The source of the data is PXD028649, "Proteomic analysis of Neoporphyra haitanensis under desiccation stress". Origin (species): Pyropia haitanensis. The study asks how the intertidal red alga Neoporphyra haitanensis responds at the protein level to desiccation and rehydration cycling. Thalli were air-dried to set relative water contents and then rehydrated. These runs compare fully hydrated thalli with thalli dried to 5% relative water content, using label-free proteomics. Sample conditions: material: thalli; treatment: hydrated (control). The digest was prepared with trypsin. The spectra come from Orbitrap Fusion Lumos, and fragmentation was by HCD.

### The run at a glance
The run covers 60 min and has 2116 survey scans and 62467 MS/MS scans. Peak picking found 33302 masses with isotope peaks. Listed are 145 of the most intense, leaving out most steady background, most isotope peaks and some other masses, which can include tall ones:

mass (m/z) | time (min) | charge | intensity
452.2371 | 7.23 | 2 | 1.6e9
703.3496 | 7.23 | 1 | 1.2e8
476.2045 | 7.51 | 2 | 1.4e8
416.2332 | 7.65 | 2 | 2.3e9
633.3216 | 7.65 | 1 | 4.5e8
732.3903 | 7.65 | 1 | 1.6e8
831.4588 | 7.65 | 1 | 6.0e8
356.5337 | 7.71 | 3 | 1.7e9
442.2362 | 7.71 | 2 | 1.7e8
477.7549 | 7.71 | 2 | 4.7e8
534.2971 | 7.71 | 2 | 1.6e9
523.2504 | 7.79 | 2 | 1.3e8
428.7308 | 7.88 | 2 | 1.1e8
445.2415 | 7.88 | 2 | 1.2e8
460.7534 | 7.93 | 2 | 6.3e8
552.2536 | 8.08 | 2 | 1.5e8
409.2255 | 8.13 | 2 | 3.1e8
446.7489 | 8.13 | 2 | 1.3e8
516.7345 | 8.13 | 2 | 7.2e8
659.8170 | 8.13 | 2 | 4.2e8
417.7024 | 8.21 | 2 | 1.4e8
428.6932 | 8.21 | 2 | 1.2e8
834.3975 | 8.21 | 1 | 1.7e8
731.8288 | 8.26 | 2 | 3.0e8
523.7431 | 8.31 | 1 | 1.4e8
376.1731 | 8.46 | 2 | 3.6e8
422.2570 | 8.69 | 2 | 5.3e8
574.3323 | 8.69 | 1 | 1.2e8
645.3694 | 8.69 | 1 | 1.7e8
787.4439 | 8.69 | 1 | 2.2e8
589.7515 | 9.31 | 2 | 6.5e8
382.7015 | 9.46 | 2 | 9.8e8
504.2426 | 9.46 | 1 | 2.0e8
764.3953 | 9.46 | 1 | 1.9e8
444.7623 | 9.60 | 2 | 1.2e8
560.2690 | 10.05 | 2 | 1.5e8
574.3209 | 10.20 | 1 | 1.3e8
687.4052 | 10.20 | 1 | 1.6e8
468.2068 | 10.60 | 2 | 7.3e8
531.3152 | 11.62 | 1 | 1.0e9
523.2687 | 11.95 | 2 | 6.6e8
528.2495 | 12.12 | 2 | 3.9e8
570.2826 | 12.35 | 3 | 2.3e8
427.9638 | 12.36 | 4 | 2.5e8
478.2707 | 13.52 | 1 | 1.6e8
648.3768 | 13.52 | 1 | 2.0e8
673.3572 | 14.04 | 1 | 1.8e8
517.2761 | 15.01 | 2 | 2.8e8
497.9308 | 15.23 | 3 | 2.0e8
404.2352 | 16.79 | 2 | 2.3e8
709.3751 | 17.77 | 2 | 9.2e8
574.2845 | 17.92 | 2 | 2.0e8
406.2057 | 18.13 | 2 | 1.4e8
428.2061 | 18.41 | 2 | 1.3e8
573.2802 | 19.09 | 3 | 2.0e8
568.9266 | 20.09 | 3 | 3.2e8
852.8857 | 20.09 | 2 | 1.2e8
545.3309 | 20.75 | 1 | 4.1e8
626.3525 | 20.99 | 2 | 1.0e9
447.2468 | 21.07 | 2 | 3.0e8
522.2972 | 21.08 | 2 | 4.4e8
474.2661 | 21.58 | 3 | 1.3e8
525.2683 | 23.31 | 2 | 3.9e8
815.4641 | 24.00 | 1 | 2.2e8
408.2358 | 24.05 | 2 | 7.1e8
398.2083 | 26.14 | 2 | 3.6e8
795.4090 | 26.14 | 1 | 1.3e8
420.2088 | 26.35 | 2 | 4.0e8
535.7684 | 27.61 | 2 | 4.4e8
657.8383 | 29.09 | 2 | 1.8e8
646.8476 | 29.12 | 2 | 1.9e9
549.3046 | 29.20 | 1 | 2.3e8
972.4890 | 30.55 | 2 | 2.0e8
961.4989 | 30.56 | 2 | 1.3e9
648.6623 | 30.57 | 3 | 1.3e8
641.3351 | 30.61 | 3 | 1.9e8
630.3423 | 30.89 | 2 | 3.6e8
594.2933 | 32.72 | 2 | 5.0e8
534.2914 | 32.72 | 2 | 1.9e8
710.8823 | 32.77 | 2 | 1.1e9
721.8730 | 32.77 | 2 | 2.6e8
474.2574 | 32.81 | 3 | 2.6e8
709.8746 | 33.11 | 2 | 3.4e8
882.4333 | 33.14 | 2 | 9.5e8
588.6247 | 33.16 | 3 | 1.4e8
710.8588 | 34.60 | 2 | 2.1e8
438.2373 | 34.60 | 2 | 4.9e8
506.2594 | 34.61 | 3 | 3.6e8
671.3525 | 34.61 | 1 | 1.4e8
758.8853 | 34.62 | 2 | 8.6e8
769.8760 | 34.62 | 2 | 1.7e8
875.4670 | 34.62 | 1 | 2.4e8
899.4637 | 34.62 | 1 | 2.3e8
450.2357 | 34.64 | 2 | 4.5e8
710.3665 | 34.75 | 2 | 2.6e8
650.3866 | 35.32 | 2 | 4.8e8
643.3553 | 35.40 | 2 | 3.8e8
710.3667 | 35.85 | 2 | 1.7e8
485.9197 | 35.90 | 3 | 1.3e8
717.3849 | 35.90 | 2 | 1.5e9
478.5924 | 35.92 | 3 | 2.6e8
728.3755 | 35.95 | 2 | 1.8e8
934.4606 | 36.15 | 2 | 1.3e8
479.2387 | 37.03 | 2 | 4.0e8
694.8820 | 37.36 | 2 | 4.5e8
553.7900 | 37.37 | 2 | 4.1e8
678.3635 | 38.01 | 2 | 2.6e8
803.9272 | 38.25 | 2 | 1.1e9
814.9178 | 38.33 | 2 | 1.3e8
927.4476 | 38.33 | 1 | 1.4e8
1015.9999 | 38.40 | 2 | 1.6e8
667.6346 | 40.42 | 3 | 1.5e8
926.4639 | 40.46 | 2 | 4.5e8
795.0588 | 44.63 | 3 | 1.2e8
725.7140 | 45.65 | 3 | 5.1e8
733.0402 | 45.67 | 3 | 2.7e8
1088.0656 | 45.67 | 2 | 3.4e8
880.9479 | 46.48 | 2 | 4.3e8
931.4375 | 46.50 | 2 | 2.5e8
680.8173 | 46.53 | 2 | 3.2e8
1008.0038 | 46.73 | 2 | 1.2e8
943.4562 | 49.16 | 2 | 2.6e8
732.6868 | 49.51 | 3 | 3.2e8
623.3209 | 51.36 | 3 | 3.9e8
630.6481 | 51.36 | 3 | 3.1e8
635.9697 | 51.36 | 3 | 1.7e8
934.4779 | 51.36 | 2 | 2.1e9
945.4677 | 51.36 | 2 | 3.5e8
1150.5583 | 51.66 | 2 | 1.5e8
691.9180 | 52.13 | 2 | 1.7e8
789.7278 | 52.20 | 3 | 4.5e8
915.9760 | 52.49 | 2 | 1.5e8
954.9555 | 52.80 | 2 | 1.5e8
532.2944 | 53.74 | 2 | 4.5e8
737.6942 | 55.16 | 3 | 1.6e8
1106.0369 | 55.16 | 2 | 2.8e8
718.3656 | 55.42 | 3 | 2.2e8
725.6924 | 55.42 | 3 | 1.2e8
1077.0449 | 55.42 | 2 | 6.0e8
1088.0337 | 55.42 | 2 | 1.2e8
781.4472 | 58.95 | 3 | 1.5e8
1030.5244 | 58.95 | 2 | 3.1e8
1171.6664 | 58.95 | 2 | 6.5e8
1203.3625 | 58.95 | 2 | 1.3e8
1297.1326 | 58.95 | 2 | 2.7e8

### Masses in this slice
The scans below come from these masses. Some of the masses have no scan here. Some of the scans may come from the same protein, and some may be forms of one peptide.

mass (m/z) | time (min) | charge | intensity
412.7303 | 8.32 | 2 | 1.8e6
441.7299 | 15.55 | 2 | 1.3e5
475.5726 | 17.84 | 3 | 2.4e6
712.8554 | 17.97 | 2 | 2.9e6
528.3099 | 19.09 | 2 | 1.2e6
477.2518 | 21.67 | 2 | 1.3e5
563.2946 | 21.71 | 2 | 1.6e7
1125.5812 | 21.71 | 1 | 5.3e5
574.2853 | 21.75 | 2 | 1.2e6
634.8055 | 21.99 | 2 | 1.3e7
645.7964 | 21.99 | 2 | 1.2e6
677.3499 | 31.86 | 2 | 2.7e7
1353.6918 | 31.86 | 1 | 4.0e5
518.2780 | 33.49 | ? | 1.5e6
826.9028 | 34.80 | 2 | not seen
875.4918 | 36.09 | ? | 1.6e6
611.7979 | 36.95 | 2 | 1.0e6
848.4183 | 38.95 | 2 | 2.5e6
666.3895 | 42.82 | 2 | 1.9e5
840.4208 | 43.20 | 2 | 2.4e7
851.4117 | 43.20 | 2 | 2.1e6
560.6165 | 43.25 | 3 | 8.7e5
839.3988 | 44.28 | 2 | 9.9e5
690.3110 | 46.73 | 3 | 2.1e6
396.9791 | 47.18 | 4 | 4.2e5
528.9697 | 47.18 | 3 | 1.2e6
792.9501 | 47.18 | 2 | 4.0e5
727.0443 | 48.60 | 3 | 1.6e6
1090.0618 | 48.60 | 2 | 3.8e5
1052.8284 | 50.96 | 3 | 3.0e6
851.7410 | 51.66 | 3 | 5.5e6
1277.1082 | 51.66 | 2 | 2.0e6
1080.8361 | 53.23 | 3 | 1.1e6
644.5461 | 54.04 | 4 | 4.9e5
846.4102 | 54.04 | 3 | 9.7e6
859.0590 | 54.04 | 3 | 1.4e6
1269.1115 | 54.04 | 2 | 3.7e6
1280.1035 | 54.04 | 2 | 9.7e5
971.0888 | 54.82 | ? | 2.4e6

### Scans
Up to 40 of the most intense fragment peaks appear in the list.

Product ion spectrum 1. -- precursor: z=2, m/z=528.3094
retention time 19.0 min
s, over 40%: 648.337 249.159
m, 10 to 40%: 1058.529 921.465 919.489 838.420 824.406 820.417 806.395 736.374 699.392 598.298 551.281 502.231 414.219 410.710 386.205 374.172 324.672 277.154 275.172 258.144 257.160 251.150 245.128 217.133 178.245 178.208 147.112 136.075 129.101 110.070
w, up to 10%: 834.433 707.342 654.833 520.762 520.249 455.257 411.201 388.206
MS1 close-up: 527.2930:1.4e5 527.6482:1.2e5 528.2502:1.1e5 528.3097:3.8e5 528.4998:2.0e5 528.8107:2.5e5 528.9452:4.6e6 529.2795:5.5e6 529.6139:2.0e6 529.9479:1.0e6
Putative IDs:
* IDKLDNPLK - highly likely
Protein: Uncharacterized protein (I4F81_010392, A0ACC3CCR9, Pyropia yezoensis)
Assignments: 147.112 is y1; 699.392 is y6; 455.257 is b8 2+; 129.101 is y1-H2O

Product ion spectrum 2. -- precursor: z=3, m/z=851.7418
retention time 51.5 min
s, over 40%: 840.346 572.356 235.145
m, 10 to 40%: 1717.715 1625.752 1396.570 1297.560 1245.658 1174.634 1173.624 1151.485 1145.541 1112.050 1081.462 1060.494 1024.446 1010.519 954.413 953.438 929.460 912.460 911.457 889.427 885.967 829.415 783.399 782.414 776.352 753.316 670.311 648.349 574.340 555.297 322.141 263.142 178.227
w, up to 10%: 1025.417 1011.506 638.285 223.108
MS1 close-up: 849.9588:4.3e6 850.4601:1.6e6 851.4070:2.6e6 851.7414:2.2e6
Putative IDs:
* IDPASGEIAGVFVSEQLSDTDM(+15.99)GAK - highly likely
Protein: Uncharacterized protein (I4F81_007518, A0ACC3C4B0, Pyropia yezoensis)
Assignments: 638.285 is y6; 753.316 is y7; 840.346 is y8; 953.438 is y9; 1297.560 is y12; 670.311 is b7; 783.399 is b8; 911.457 is b10; 1010.519 is b11; 776.352 is y8-CH4SO; 1625.752 is y15-NH3; 912.460 is b10 13C

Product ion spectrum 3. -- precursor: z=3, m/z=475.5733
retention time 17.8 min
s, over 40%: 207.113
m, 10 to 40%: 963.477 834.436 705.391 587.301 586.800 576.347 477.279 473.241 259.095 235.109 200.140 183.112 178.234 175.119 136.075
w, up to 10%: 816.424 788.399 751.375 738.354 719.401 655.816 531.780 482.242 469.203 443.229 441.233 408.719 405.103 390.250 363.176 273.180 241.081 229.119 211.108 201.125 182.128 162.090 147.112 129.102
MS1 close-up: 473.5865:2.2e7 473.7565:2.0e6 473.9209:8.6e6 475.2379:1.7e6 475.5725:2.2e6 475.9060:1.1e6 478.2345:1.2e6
Putative IDs:
* SFQVEEEVSSKR - almost certain
Protein: Uncharacterized protein (I4F81_007518, A0ACC3C4B0, Pyropia yezoensis)
Assignments: 175.119 is y1; 390.250 is y3; 477.279 is y4; 576.347 is y5; 705.391 is y6; 834.436 is y7; 963.477 is y8; 482.242 is y8 2+; 531.780 is y9 2+; 235.109 is b2; 816.424 is y7-H2O; 408.719 is y7-H2O 2+; 473.241 is y8-H2O 2+; 586.800 is y10-H2O 2+; 207.113 is a2; 201.125 is internal VE-CO; 211.108 is internal VE-H2O; 229.119 is internal VE; 241.081 is internal EE-H2O; 259.095 is internal EE

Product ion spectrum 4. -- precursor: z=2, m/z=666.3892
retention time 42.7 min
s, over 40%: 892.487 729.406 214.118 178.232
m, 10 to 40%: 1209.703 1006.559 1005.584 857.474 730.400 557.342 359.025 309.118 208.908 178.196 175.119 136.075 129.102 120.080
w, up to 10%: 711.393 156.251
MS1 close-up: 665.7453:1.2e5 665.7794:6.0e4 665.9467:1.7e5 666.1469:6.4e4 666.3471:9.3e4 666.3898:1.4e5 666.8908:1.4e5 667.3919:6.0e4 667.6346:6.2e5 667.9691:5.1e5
Putative IDs:
* VNILYTAPTALR - highly likely
Protein: Uncharacterized protein (I4F81_005259, A0ACC3BYB7, Pyropia yezoensis)
Assignments: 175.119 is y1; 557.342 is y5; 892.487 is y8; 1005.584 is y9; 214.118 is b2; 136.075 is imm(Y)

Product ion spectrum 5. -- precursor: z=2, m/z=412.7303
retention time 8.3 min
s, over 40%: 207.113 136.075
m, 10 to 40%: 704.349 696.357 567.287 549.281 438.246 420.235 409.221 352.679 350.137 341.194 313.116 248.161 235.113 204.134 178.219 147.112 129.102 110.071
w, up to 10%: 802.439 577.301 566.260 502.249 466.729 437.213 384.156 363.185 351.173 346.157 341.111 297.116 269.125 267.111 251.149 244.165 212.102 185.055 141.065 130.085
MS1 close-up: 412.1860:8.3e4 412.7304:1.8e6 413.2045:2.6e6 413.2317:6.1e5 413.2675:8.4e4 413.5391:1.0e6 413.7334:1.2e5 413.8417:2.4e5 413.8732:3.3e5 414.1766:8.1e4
Putative IDs:
* KSFVDTK - highly likely
Protein: Uncharacterized protein (I4F81_007518, A0ACC3C4B0, Pyropia yezoensis)
Assignments: 147.112 is y1; 248.161 is y2; 363.185 is y3; 696.357 is y6; 577.301 is b5; 129.102 is y1-H2O; 130.085 is y1-NH3; 346.157 is y3-NH3

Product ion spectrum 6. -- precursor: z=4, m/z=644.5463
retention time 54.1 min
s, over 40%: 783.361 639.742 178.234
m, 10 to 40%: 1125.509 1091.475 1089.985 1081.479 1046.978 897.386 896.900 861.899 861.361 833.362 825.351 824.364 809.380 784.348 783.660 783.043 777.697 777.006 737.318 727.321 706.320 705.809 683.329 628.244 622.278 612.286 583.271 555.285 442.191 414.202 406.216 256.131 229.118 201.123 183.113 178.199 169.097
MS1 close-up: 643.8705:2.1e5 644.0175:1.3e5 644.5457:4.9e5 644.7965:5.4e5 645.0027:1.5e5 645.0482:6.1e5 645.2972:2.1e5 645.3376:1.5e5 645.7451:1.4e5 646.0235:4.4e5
Putative IDs:
* IDPASGEIAGVFVSEQLSDTDMGAK + a calcium ion in place of two protons (+37.947 Da) (site open) - about even
Protein: Uncharacterized protein (I4F81_007518, A0ACC3C4B0, Pyropia yezoensis), if the peptide is right
Assignments: 406.216 is y4; 622.278 is y6; 737.318 is y7; 861.361 is y16 2+; 896.900 is y17 2+; 1089.985 is y21 2+; 1125.509 is y22 2+; 229.118 is b2; 824.364 is y15-NH3 2+; 1081.479 is y21-NH3 2+; 201.123 is a2; 256.131 is internal PAS

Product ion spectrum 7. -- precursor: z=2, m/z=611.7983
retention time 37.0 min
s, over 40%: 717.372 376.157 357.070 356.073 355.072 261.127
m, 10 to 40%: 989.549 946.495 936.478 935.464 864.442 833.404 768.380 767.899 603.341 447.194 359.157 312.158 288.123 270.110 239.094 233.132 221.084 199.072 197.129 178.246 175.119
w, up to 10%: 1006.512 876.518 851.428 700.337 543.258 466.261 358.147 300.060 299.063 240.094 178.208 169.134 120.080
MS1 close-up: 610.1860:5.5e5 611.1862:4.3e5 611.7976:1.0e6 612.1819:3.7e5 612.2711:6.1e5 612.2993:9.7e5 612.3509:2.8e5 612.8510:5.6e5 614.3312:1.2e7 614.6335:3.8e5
Putative IDs:
* DTAAFPASWTR - highly likely
Protein: Uncharacterized protein (I4F81_010392, A0ACC3CCR9, Pyropia yezoensis)
Assignments: 175.119 is y1; 717.372 is y6; 864.442 is y7; 935.464 is y8; 1006.512 is y9; 288.123 is b3; 359.157 is b4; 700.337 is y6-NH3; 199.072 is b2-H2O; 270.110 is b3-H2O; 543.258 is internal PASWT; 120.080 is imm(F)

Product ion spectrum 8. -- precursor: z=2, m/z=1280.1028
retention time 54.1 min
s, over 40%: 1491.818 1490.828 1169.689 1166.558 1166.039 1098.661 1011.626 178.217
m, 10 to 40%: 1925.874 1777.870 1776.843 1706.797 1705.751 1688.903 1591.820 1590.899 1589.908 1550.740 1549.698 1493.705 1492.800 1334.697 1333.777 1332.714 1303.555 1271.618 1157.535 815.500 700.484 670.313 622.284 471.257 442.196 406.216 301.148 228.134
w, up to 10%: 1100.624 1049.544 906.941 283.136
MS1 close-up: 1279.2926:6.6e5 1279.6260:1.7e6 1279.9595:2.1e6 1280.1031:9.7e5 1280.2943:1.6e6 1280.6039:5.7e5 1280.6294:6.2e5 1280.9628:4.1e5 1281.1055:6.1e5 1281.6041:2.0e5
Putative IDs:
* IDPASGEIAGVFVSEQLSDTDMGAK, carrying a sodium ion in place of a proton (+21.982 Da) at an undetermined site - about even
Protein: Uncharacterized protein (I4F81_007518, A0ACC3C4B0, Pyropia yezoensis), if the peptide is right
Assignments: 406.216 is y4; 622.284 is y6; 1303.555 is y12; 1549.698 is y14; 1705.751 is y16; 1776.843 is y17; 1166.039 is y23 2+; 670.313 is b7; 1157.535 is y23-NH3 2+; 1271.618 is parent-NH3 2+; 228.134 is internal AGV; 442.196 is internal PASGE

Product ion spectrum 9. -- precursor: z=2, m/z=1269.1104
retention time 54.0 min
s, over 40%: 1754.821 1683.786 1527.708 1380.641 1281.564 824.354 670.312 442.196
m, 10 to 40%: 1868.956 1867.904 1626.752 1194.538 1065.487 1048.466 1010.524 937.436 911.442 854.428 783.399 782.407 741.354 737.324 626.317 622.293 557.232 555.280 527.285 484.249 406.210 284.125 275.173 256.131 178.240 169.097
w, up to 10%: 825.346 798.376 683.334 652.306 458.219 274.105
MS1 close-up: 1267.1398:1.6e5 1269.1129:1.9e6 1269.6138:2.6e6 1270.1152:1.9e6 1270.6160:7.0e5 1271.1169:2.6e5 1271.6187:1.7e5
Compared with scan 2, the neutral mass is about 16.00 Da lighter. Recurring here: scan 2's b7, b8, b10 and b11. Shifted by that mass: scan 2's y6 to 622.293, y7 to 737.324, y8 to 824.354, y9 to 937.436, y12 to 1281.564.
Putative IDs:
* IDPASGEIAGVFVSEQLSDTDMGAK - almost certain
Protein: Uncharacterized protein (I4F81_007518, A0ACC3C4B0, Pyropia yezoensis)
Assignments: 275.173 is y3; 406.210 is y4; 622.293 is y6; 737.324 is y7; 824.354 is y8; 937.436 is y9; 1065.487 is y10; 1194.538 is y11; 1281.564 is y12; 1380.641 is y13; 1527.708 is y14; 1626.752 is y15; 1683.786 is y16; 1754.821 is y17; 1867.904 is y18; 484.249 is b5; 670.312 is b7; 783.399 is b8; 854.428 is b9; 911.442 is b10; 1010.524 is b11; 1048.466 is y10-NH3; 652.306 is b7-H2O; 169.097 is internal PA; 256.131 is internal PAS; 274.105 is internal SGE; 284.125 is internal DPA; 442.196 is internal PASGE; 555.280 is internal PASGEI

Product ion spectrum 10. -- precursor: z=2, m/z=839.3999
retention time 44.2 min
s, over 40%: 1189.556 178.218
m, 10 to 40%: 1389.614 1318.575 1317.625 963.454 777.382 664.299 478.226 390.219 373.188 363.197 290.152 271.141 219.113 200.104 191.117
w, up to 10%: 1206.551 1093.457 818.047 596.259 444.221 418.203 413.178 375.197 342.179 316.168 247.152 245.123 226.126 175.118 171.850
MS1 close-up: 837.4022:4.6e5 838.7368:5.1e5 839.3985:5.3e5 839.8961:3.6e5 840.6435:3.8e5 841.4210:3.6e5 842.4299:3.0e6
Putative IDs:
* AFAAGAPEWLADDTSR - almost certain
Protein: Uncharacterized protein (I4F81_001679, A0ACC3BMA6, Pyropia yezoensis)
Assignments: 175.118 is y1; 363.197 is y3; 478.226 is y4; 664.299 is y6; 777.382 is y7; 963.454 is y8; 1189.556 is y10; 1317.625 is y12; 219.113 is b2; 290.152 is b3; 418.203 is b5; 245.123 is y2-NH3; 191.117 is a2; 200.104 is internal AAG; 271.141 is internal AAGA

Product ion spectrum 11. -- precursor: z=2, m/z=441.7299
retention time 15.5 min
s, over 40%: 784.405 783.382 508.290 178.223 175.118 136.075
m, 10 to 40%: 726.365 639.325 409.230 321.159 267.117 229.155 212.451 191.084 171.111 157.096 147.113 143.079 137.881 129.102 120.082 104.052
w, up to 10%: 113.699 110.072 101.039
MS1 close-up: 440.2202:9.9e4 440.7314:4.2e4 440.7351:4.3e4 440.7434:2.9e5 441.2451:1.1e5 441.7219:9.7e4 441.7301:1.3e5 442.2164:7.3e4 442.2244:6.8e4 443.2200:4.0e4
Putative IDs:
* VGSMVAYR - highly likely
Protein: Uncharacterized protein (I4F81_011477, A0ACC3CFK5, Pyropia yezoensis)
Assignments: 175.118 is y1; 508.290 is y4; 639.325 is y5; 726.365 is y6; 783.382 is y7; 157.096 is b2; 321.159 is y2-NH3; 129.102 is a2; 171.111 is internal VA; 104.052 is imm(M); 136.075 is imm(Y)

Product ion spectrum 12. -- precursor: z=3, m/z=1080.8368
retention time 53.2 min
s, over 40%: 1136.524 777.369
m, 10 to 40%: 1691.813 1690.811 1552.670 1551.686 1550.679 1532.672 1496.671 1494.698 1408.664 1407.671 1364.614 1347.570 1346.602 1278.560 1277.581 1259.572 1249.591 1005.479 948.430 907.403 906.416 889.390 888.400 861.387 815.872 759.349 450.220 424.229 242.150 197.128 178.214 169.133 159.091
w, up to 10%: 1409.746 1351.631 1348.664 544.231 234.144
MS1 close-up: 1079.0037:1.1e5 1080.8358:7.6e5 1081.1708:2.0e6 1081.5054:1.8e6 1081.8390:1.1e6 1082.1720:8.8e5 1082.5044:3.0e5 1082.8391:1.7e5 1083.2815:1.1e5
Putative IDs:
* LQDYGFHSPTMSWPVSGTLMVEPTESESK - almost certain
Protein: Uncharacterized protein (I4F81_010392, A0ACC3CCR9, Pyropia yezoensis)
Assignments: 234.144 is y2; 450.220 is y4; 777.369 is y7; 906.416 is y8; 1005.479 is y9; 1136.524 is y10; 1249.591 is y11; 1407.671 is y13; 1494.698 is y14; 1690.811 is y16; 242.150 is b2; 861.387 is b7; 948.430 is b8; 1277.581 is b11; 1364.614 is b12; 1550.679 is b13; 759.349 is y7-H2O; 888.400 is y8-H2O; 889.390 is y8-NH3; 1259.572 is b11-H2O; 1346.602 is b12-H2O; 1347.570 is b12-NH3; 1532.672 is b13-H2O; 169.133 is internal PV-CO; 197.128 is internal PV; 159.091 is imm(W); 1408.664 is y13 13C; 1551.686 is b13 13C; 1691.813 is y16 13C

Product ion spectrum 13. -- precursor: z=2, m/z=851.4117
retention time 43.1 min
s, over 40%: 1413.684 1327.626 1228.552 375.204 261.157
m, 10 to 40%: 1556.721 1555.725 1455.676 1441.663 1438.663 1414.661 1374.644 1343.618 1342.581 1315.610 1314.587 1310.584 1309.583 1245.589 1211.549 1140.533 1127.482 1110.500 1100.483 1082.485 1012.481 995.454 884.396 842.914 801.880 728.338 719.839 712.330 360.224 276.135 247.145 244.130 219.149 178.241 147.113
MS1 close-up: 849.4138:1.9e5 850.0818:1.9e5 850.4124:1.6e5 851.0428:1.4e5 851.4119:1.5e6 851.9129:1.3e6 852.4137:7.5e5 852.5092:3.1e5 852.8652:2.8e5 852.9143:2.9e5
Putative IDs:
* VFQVTDGEIEMAVNK + a sodium ion in place of a proton (+21.982 Da) (site open) - highly likely
Protein: Uncharacterized protein (I4F81_007518, A0ACC3C4B0, Pyropia yezoensis)
Assignments: 147.113 is y1; 261.157 is y2; 360.224 is y3; 1012.481 is y9; 1127.482 is y10; 1228.552 is y11; 1327.626 is y12; 1455.676 is y13; 728.338 is y13 2+; 801.880 is y14 2+; 247.145 is b2; 375.204 is b3; 1140.533 is b10; 1342.581 is b12; 1441.663 is b13; 1555.725 is b14; 244.130 is y2-NH3; 995.454 is y9-NH3; 1309.583 is y12-H2O; 1310.584 is y12-NH3; 1438.663 is y13-NH3; 719.839 is y13-NH3 2+; 219.149 is a2; 276.135 is internal FQ; 1556.721 is b14 13C

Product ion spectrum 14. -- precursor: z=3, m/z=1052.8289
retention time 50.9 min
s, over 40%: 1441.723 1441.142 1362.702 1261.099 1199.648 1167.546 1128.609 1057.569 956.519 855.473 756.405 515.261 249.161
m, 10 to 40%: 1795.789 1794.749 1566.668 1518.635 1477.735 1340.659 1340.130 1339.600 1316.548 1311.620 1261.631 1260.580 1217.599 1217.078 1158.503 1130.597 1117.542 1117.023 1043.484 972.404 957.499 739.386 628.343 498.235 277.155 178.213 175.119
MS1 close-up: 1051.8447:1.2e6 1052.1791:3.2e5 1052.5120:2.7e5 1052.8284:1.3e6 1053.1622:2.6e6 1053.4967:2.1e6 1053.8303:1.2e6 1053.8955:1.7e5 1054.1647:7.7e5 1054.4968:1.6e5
Putative IDs:
* LYSDGTSVTFEETGGIDYAATTVQLPGGER plus a sodium ion in place of a proton (+21.982 Da), site not determined - highly likely
Protein: Uncharacterized protein (I4F81_007518, A0ACC3C4B0, Pyropia yezoensis)
Assignments: 175.119 is y1; 515.261 is y5; 628.343 is y6; 756.405 is y7; 855.473 is y8; 956.519 is y9; 1057.569 is y10; 1128.609 is y11; 1199.648 is y12; 1362.702 is y13; 1477.735 is y14; 1043.484 is y20 2+; 1117.023 is y21 2+; 1167.546 is y22 2+; 1217.078 is y23 2+; 1260.580 is y24 2+; 277.155 is b2; 1566.668 is b15; 1794.749 is b17; 498.235 is y5-NH3; 739.386 is y7-NH3; 249.161 is a2

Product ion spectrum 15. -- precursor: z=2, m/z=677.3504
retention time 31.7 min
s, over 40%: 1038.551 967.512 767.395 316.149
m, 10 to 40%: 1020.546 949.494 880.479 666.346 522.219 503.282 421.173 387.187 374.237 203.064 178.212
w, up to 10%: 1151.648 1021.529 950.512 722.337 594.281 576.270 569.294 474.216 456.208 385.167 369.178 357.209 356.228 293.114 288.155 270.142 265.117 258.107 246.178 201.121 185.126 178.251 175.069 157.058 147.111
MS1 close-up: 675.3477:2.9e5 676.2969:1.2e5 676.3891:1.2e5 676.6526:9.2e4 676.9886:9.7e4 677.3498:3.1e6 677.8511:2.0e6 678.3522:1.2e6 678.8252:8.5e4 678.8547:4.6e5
Putative IDs:
* SDIASLTYEQVK - almost certain
Protein: Uncharacterized protein (I4F81_007518, A0ACC3C4B0, Pyropia yezoensis)
Assignments: 147.111 is y1; 246.178 is y2; 374.237 is y3; 503.282 is y4; 666.346 is y5; 767.395 is y6; 880.479 is y7; 967.512 is y8; 1038.551 is y9; 1151.648 is y10; 203.064 is b2; 316.149 is b3; 387.187 is b4; 474.216 is b5; 356.228 is y3-H2O; 357.209 is y3-NH3; 949.494 is y8-H2O; 1020.546 is y9-H2O; 1021.529 is y9-NH3; 369.178 is b4-H2O; 456.208 is b5-H2O; 569.294 is b6-H2O; 175.069 is a2; 288.155 is a3; 185.126 is internal IA; 201.121 is internal SL; 258.107 is internal EQ; 265.117 is internal TY; 293.114 is internal YE; 421.173 is internal YEQ; 522.219 is internal TYEQ

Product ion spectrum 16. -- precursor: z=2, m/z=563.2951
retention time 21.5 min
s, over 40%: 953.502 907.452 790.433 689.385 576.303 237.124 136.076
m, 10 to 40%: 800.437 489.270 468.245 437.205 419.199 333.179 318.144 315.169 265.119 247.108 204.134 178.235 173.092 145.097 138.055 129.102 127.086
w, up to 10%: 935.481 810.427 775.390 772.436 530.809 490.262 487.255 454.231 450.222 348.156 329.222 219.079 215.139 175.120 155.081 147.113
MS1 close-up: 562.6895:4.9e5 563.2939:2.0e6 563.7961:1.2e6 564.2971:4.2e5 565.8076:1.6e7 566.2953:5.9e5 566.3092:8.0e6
Putative IDs:
* ATYTLSGVEGK - almost certain
Protein: Uncharacterized protein (I4F81_007518, A0ACC3C4B0, Pyropia yezoensis)
Assignments: 147.113 is y1; 204.134 is y2; 333.179 is y3; 489.270 is y5; 576.303 is y6; 689.385 is y7; 790.433 is y8; 953.502 is y9; 173.092 is b2; 437.205 is b4; 129.102 is y1-H2O; 315.169 is y3-H2O; 935.481 is y9-H2O; 468.245 is y9-H2O 2+; 155.081 is b2-H2O; 318.144 is b3-H2O; 419.199 is b4-H2O; 775.390 is b8-H2O; 145.097 is a2; 215.139 is internal TL; 237.124 is internal TY-CO; 247.108 is internal TY-H2O; 265.119 is internal TY; 136.076 is imm(Y)

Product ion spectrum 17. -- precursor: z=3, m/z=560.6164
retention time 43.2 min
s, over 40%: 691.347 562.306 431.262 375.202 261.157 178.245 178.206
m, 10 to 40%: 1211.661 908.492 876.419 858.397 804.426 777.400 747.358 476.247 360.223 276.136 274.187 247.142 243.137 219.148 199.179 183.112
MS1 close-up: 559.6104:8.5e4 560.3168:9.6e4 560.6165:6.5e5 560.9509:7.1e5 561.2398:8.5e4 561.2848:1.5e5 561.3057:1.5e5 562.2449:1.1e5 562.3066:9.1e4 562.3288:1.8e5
Compared with scan 13, the neutral mass is about 21.98 Da lighter. The peaks in common include that scan's b2, b3, y2 and y3.
Putative IDs:
* VFQVTDGEIEMAVNK - almost certain
Protein: Uncharacterized protein (I4F81_007518, A0ACC3C4B0, Pyropia yezoensis)
Assignments: 261.157 is y2; 360.223 is y3; 431.262 is y4; 562.306 is y5; 691.347 is y6; 804.426 is y7; 247.142 is b2; 375.202 is b3; 747.358 is b7; 876.419 is b8; 858.397 is b8-H2O; 219.148 is a2; 276.136 is internal FQ; 476.247 is internal FQVT

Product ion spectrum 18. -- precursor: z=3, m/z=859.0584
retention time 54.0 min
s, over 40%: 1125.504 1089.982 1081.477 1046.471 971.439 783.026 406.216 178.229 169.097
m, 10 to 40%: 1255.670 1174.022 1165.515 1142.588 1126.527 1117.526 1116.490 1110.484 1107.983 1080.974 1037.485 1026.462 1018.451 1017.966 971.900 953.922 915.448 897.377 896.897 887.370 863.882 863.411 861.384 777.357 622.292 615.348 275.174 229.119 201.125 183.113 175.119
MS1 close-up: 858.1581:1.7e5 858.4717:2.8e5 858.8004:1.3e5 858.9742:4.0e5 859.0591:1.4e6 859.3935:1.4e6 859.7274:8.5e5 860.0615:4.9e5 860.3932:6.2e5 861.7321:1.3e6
Putative IDs:
* IDPASGEIAGVFVSEQLSDTDMGAK with a calcium ion in place of two protons (+37.947 Da); the site is not settled - about even
Protein: Uncharacterized protein (I4F81_007518, A0ACC3C4B0, Pyropia yezoensis), if the peptide is right
Assignments: 275.174 is y3; 406.216 is y4; 622.292 is y6; 861.384 is y16 2+; 896.897 is y17 2+; 1017.966 is y19 2+; 1046.471 is y20 2+; 1089.982 is y21 2+; 1125.504 is y22 2+; 1174.022 is y23 2+; 783.026 is y23 3+; 229.119 is b2; 1037.485 is y20-H2O 2+; 1080.974 is y21-H2O 2+; 1081.477 is y21-NH3 2+; 1116.490 is y22-H2O 2+; 1165.515 is y23-NH3 2+; 201.125 is a2; 169.097 is internal PA

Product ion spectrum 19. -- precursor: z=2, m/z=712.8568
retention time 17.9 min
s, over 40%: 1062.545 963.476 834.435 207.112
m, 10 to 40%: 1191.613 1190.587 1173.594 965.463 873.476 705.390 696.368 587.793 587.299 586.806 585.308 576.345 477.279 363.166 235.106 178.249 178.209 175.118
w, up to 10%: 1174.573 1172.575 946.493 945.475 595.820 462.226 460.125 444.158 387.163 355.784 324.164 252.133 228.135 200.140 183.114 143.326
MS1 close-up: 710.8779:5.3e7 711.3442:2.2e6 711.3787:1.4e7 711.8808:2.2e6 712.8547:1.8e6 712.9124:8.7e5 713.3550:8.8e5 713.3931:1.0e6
Same neutral mass as scan 3, in a different charge state and at about the same time. Shared peaks include that scan's b2, y1, y4, y5, y6, y7 and y8.
Putative IDs:
* SFQVEEEVSSKR - almost certain
Protein: Uncharacterized protein (I4F81_007518, A0ACC3C4B0, Pyropia yezoensis)
Assignments: 175.118 is y1; 477.279 is y4; 576.345 is y5; 705.390 is y6; 834.435 is y7; 963.476 is y8; 1062.545 is y9; 1190.587 is y10; 235.106 is b2; 363.166 is b3; 462.226 is b4; 945.475 is y8-H2O; 1172.575 is y10-H2O; 1173.594 is y10-NH3; 586.806 is y10-H2O 2+; 587.299 is y10-NH3 2+; 207.112 is a2; 200.140 is internal QV-CO; 228.135 is internal QV

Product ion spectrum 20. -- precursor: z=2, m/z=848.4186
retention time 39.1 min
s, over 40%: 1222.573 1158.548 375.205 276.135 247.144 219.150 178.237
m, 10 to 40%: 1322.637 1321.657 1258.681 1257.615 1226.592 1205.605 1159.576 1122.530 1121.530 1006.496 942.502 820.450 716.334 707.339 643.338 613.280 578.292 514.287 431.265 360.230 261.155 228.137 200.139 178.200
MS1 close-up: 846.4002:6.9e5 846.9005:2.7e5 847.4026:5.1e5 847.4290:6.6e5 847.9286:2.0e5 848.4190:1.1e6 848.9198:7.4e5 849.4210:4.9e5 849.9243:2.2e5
Compared with scan 17, the neutral mass is about 16.00 Da heavier. Shared peaks include that scan's b2, b3, y2, y3 and y4. Moved by the same mass: scan 17's y5 to 578.292, y6 to 707.339.
Putative IDs:
* VFQVTDGEIEM(+15.99)AVNK - almost certain
Protein: Uncharacterized protein (I4F81_007518, A0ACC3C4B0, Pyropia yezoensis)
Assignments: 261.155 is y2; 360.230 is y3; 431.265 is y4; 578.292 is y5; 707.339 is y6; 1006.496 is y9; 1121.530 is y10; 1222.573 is y11; 1321.657 is y12; 247.144 is b2; 375.205 is b3; 716.334 is y13-H2O 2+; 219.150 is a2; 200.139 is internal QV-CO; 228.137 is internal QV; 276.135 is internal FQ; 1122.530 is y10 13C

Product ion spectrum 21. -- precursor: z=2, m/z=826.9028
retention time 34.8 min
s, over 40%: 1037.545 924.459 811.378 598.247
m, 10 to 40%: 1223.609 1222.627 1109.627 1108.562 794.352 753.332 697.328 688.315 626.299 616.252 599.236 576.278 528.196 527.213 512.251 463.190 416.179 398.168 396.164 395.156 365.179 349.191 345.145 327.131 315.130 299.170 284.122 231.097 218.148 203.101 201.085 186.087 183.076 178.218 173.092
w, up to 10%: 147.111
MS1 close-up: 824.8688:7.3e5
Putative IDs:
* EATENAILNANYMAK - almost certain
Protein: Uncharacterized protein (I4F81_010392, A0ACC3CCR9, Pyropia yezoensis)
Assignments: 147.111 is y1; 218.148 is y2; 349.191 is y3; 512.251 is y4; 626.299 is y5; 697.328 is y6; 811.378 is y7; 924.459 is y8; 1037.545 is y9; 1108.562 is y10; 1222.627 is y11; 201.085 is b2; 616.252 is b6; 794.352 is y7-NH3; 183.076 is b2-H2O; 284.122 is b3-H2O; 527.213 is b5-H2O; 528.196 is b5-NH3; 598.247 is b6-H2O; 599.236 is b6-NH3; 173.092 is a2; 186.087 is internal NA; 203.101 is internal TE-CO; 231.097 is internal TE; 299.170 is internal NAI; 315.130 is internal ENA; 416.179 is internal ATEN; 463.190 is internal NANY

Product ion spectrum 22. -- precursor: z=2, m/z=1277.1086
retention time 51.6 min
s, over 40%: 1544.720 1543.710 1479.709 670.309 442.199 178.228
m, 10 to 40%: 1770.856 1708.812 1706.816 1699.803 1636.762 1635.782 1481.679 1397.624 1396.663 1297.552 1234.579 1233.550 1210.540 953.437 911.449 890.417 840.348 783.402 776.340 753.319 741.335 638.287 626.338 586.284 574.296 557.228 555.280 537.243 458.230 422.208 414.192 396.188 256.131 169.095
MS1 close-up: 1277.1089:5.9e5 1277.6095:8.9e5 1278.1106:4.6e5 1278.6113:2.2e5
Same neutral mass as scan 2, in a different charge state and at about the same time. Recurring here: that scan's b7, b8, b10, y6, y7, y8, y9 and y12.
Putative IDs:
* IDPASGEIAGVFVSEQLSDTDM(+15.99)GAK - almost certain
Protein: Uncharacterized protein (I4F81_007518, A0ACC3C4B0, Pyropia yezoensis)
Assignments: 422.208 is y4; 537.243 is y5; 638.287 is y6; 753.319 is y7; 840.348 is y8; 953.437 is y9; 1210.540 is y11; 1297.552 is y12; 1396.663 is y13; 1543.710 is y14; 1699.803 is y16; 1770.856 is y17; 670.309 is b7; 783.402 is b8; 911.449 is b10; 1479.709 is y14-CH4SO; 256.131 is internal PAS; 442.199 is internal PASGE; 458.230 is internal SEQL; 555.280 is internal PASGEI; 1544.720 is y14 13C

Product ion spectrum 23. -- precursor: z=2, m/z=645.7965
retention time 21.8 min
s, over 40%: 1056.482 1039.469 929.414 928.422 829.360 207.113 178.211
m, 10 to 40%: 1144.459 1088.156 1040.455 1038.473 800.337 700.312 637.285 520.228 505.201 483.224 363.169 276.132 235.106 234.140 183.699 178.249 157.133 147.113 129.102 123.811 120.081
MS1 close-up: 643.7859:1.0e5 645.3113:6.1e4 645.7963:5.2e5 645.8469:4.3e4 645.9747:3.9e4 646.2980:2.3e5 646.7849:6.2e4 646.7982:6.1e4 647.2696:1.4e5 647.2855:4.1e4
Compared with scan 3, the neutral mass is about 134.12 Da lighter. Shared peaks include that scan's b2. Shifted by that mass: scan 3's y7 to 700.312 (y6 here), y8 to 829.360 (y7 here).
Putative IDs:
* SFQVEEEVSSK with a sodium ion in place of a proton (+21.982 Da) (unlocalised) - highly likely
Protein: Uncharacterized protein (I4F81_007518, A0ACC3C4B0, Pyropia yezoensis)
Assignments: 147.113 is y1; 700.312 is y6; 829.360 is y7; 928.422 is y8; 1056.482 is y9; 235.106 is b2; 363.169 is b3; 1144.459 is b10; 129.102 is y1-H2O; 1038.473 is y9-H2O; 1039.469 is y9-NH3; 520.228 is y9-NH3 2+; 207.113 is a2; 637.285 is parent-NH3 2+; 276.132 is internal FQ; 120.081 is imm(F)

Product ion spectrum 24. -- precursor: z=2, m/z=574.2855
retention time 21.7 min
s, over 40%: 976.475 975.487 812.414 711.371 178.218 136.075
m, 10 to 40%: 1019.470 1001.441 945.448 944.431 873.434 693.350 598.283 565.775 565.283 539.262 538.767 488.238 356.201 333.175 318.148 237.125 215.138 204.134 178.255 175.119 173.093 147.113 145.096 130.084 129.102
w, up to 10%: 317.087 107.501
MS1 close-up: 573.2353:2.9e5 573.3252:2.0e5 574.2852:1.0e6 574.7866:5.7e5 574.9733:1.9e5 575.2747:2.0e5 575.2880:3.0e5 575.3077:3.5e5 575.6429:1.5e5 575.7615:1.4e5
Against scan 16, the neutral mass is about 21.98 Da heavier. Recurring here: scan 16's b2, y1 and y2. Shifted by that mass: that scan's y6 to 598.283, y7 to 711.371, y8 to 812.414, y9 to 975.487.
Putative IDs:
* ATYTLSGVEGK with a sodium ion in place of a proton (+21.982 Da); the site is not settled - highly likely
Protein: Uncharacterized protein (I4F81_007518, A0ACC3C4B0, Pyropia yezoensis)
Assignments: 147.113 is y1; 204.134 is y2; 598.283 is y6; 711.371 is y7; 812.414 is y8; 975.487 is y9; 488.238 is y9 2+; 538.767 is y10 2+; 173.093 is b2; 944.431 is b9; 1001.441 is b10; 129.102 is y1-H2O; 130.084 is y1-NH3; 693.350 is y7-H2O; 318.148 is b3-H2O; 145.096 is a2; 565.283 is parent-H2O 2+; 565.775 is parent-NH3 2+; 215.138 is internal TL; 136.075 is imm(Y)

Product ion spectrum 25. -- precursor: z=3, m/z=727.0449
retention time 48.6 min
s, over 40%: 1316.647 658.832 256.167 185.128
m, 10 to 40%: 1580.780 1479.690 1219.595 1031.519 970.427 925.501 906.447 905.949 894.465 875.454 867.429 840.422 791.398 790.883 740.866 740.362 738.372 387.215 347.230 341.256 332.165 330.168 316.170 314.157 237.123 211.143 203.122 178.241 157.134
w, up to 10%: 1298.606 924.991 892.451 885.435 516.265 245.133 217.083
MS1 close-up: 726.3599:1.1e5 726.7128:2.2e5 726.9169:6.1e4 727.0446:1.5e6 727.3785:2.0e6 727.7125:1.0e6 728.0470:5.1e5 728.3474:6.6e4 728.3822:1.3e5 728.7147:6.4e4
Putative IDs:
* LAALMVTYPSTHGVFEDSIK - almost certain
Protein: Uncharacterized protein (I4F81_010392, A0ACC3CCR9, Pyropia yezoensis)
Assignments: 347.230 is y3; 738.372 is y6; 894.465 is y8; 1031.519 is y9; 516.265 is y9 2+; 1219.595 is y11; 1316.647 is y12; 658.832 is y12 2+; 1479.690 is y13; 740.362 is y13 2+; 1580.780 is y14; 790.883 is y14 2+; 840.422 is y15 2+; 905.949 is y16 2+; 185.128 is b2; 256.167 is b3; 157.134 is a2; 245.133 is internal LM; 314.157 is internal MVT-H2O; 316.170 is internal ALM; 332.165 is internal MVT; 740.866 is y13 2+ 13C; 906.447 is y16 2+ 13C

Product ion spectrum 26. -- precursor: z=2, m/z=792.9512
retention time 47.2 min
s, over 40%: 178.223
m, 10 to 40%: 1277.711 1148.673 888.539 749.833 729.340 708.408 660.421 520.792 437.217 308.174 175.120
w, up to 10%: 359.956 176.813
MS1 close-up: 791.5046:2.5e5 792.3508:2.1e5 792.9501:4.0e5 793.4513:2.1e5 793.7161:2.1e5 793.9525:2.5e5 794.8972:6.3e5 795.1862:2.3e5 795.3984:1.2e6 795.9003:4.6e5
Putative IDs:
* VAHEFILDLRPFK - highly likely
Protein: Uncharacterized protein (I4F81_010392, A0ACC3CCR9, Pyropia yezoensis)
Assignments: 660.421 is y5; 888.539 is y7; 1148.673 is y9; 1277.711 is y10; 308.174 is b3; 437.217 is b4

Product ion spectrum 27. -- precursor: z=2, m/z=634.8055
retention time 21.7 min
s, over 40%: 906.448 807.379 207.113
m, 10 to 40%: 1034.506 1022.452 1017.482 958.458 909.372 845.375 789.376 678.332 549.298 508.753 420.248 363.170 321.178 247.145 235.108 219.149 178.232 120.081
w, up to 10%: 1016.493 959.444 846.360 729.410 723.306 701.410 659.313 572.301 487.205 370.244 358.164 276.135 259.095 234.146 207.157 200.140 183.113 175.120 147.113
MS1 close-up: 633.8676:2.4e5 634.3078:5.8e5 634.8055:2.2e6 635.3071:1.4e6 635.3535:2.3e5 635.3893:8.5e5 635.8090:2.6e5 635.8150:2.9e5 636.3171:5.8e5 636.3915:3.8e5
Against scan 23, the neutral mass is about 21.98 Da lighter. Shared peaks include scan 23's b2, b3 and y1. Shifted by that mass: scan 23's y6 to 678.332, y7 to 807.379, y8 to 906.448, y9 to 1034.506.
Putative IDs:
* SFQVEEEVSSK - almost certain
Protein: Uncharacterized protein (I4F81_007518, A0ACC3C4B0, Pyropia yezoensis)
Assignments: 147.113 is y1; 234.146 is y2; 321.178 is y3; 420.248 is y4; 549.298 is y5; 678.332 is y6; 807.379 is y7; 906.448 is y8; 1034.506 is y9; 235.108 is b2; 363.170 is b3; 789.376 is y7-H2O; 1016.493 is y9-H2O; 1017.482 is y9-NH3; 508.753 is y9-H2O 2+; 207.113 is a2; 259.095 is internal EE; 276.135 is internal FQ; 358.164 is internal VEE; 487.205 is internal VEEE; 120.081 is imm(F)

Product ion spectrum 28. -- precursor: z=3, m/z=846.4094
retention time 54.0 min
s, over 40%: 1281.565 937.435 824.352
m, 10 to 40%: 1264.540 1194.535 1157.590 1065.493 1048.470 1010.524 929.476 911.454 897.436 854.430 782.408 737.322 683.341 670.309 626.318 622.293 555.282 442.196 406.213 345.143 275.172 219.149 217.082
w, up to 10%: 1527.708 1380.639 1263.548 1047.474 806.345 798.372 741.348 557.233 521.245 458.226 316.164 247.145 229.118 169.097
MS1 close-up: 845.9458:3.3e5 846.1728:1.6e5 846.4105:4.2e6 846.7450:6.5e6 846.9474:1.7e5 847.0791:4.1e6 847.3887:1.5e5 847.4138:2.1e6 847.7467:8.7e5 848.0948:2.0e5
The same neutral mass as scan 9, at another charge and at about the same time. Shared peaks include that scan's y7, y8, y9, y10, y11, y12, y13 and y14.
Putative IDs:
* IDPASGEIAGVFVSEQLSDTDMGAK - almost certain
Protein: Uncharacterized protein (I4F81_007518, A0ACC3C4B0, Pyropia yezoensis)
Assignments: 275.172 is y3; 406.213 is y4; 521.245 is y5; 622.293 is y6; 737.322 is y7; 824.352 is y8; 937.435 is y9; 1065.493 is y10; 1194.535 is y11; 1281.565 is y12; 1380.639 is y13; 1527.708 is y14; 229.118 is b2; 670.309 is b7; 854.430 is b9; 911.454 is b10; 1010.524 is b11; 1157.590 is b12; 806.345 is y8-H2O; 1047.474 is y10-H2O; 1048.470 is y10-NH3; 1263.548 is y12-H2O; 1264.540 is y12-NH3; 169.097 is internal PA; 217.082 is internal SE; 219.149 is internal VF-CO; 247.145 is internal VF; 345.143 is internal SEQ; 442.196 is internal PASGE; 458.226 is internal SEQL; 555.282 is internal PASGEI

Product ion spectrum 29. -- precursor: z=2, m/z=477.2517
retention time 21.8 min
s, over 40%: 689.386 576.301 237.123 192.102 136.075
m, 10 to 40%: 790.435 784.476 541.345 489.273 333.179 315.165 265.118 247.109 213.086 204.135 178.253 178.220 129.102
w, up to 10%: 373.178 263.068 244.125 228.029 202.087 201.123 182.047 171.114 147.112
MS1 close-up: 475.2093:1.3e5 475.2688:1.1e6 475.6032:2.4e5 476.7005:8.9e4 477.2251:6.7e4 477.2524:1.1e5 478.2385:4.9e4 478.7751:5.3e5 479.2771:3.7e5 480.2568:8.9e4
Relative to scan 16, this peptide measures about 172.09 Da lighter. Shared peaks include that scan's y1, y2, y3, y5, y6, y7 and y8. Shifted by that mass: that scan's b4 to 265.118 (b2 here).
Putative IDs:
* YTLSGVEGK - almost certain
Protein: Uncharacterized protein (I4F81_007518, A0ACC3C4B0, Pyropia yezoensis)
Assignments: 147.112 is y1; 204.135 is y2; 333.179 is y3; 489.273 is y5; 576.301 is y6; 689.386 is y7; 790.435 is y8; 265.118 is b2; 129.102 is y1-H2O; 315.165 is y3-H2O; 247.109 is b2-H2O; 237.123 is a2; 201.123 is internal LS; 136.075 is imm(Y)

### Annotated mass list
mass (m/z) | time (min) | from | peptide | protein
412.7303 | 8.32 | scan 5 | KSFVDTK | Uncharacterized protein (A0ACC3C4B0)
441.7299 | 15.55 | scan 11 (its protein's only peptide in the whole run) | VGSMVAYR | Uncharacterized protein (A0ACC3CFK5) (rests on one peptide)
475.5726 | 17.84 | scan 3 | SFQVEEEVSSKR | Uncharacterized protein (A0ACC3C4B0)
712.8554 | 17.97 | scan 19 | SFQVEEEVSSKR | Uncharacterized protein (A0ACC3C4B0)
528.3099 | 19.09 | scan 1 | IDKLDNPLK | Uncharacterized protein (A0ACC3CCR9)
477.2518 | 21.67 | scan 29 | YTLSGVEGK | Uncharacterized protein (A0ACC3C4B0)
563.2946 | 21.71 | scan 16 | ATYTLSGVEGK | Uncharacterized protein (A0ACC3C4B0)
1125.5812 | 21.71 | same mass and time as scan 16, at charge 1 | ATYTLSGVEGK | Uncharacterized protein (A0ACC3C4B0)
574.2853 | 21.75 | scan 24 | ATYTLSGVEGK, carrying a sodium ion in place of a proton (+21.982 Da) at an undetermined site | Uncharacterized protein (A0ACC3C4B0)
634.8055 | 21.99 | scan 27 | SFQVEEEVSSK | Uncharacterized protein (A0ACC3C4B0)
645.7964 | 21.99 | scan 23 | SFQVEEEVSSK and a sodium ion in place of a proton (+21.982 Da), position not fixed by the fragments | Uncharacterized protein (A0ACC3C4B0)
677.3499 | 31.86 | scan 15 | SDIASLTYEQVK | Uncharacterized protein (A0ACC3C4B0)
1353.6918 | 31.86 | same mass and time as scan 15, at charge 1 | SDIASLTYEQVK | Uncharacterized protein (A0ACC3C4B0)
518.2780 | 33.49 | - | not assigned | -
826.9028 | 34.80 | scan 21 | EATENAILNANYMAK | Uncharacterized protein (A0ACC3CCR9)
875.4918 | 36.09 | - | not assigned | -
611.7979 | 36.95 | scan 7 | DTAAFPASWTR | Uncharacterized protein (A0ACC3CCR9)
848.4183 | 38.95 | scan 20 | VFQVTDGEIEM(+15.99)AVNK | Uncharacterized protein (A0ACC3C4B0)
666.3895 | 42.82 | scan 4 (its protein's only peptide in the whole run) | VNILYTAPTALR | Uncharacterized protein (A0ACC3BYB7) (rests on one peptide)
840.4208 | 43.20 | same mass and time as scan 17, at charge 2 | VFQVTDGEIEMAVNK | Uncharacterized protein (A0ACC3C4B0)
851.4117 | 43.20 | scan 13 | VFQVTDGEIEMAVNK + a sodium ion in place of a proton (+21.982 Da) (site open) | Uncharacterized protein (A0ACC3C4B0)
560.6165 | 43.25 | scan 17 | VFQVTDGEIEMAVNK | Uncharacterized protein (A0ACC3C4B0)
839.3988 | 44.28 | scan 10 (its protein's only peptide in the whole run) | AFAAGAPEWLADDTSR | Uncharacterized protein (A0ACC3BMA6) (rests on one peptide)
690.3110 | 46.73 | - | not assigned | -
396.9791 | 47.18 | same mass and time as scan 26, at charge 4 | VAHEFILDLRPFK | Uncharacterized protein (A0ACC3CCR9)
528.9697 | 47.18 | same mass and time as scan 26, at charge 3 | VAHEFILDLRPFK | Uncharacterized protein (A0ACC3CCR9)
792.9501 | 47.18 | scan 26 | VAHEFILDLRPFK | Uncharacterized protein (A0ACC3CCR9)
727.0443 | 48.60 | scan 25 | LAALMVTYPSTHGVFEDSIK | Uncharacterized protein (A0ACC3CCR9)
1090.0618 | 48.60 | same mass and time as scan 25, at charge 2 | LAALMVTYPSTHGVFEDSIK | Uncharacterized protein (A0ACC3CCR9)
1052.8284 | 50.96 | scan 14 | LYSDGTSVTFEETGGIDYAATTVQLPGGER with a sodium ion in place of a proton (+21.982 Da); the site is not settled | Uncharacterized protein (A0ACC3C4B0)
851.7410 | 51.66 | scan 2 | IDPASGEIAGVFVSEQLSDTDM(+15.99)GAK | Uncharacterized protein (A0ACC3C4B0)
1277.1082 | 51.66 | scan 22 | IDPASGEIAGVFVSEQLSDTDM(+15.99)GAK | Uncharacterized protein (A0ACC3C4B0)
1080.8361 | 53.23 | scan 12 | LQDYGFHSPTMSWPVSGTLMVEPTESESK | Uncharacterized protein (A0ACC3CCR9)
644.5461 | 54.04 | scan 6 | IDPASGEIAGVFVSEQLSDTDMGAK with a calcium ion in place of two protons (+37.947 Da) (unlocalised) (only a guess) | Uncharacterized protein (A0ACC3C4B0), if the peptide is right
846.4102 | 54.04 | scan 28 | IDPASGEIAGVFVSEQLSDTDMGAK | Uncharacterized protein (A0ACC3C4B0)
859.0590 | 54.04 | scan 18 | IDPASGEIAGVFVSEQLSDTDMGAK + a calcium ion in place of two protons (+37.947 Da) (site open) (only a guess) | Uncharacterized protein (A0ACC3C4B0), if the peptide is right
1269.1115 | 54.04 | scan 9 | IDPASGEIAGVFVSEQLSDTDMGAK | Uncharacterized protein (A0ACC3C4B0)
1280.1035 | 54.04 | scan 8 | IDPASGEIAGVFVSEQLSDTDMGAK with a sodium ion in place of a proton (+21.982 Da); the site is not settled (only a guess) | Uncharacterized protein (A0ACC3C4B0), if the peptide is right
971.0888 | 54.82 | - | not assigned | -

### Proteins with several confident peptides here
- Scans 1, 7, 12, 21, 25 and 26: 6 peptides of Uncharacterized protein (I4F81_010392, A0ACC3CCR9, Pyropia yezoensis). These scans cover residues 681-700, 823-837, 854-866, 880-908, 933-941 and 962-972 of its 1012 residues.
- Scans 2, 3, 5, 9, 13, 14, 15, 16, 17, 19, 20, 22, 23, 24, 27, 28 and 29: 9 peptides of Uncharacterized protein (I4F81_007518, A0ACC3C4B0, Pyropia yezoensis). These scans cover residues 323-334, 371-382, 388-394, 399-439 and 517-556 of its 574 residues. Scans 6, 8 and 18 may belong here too.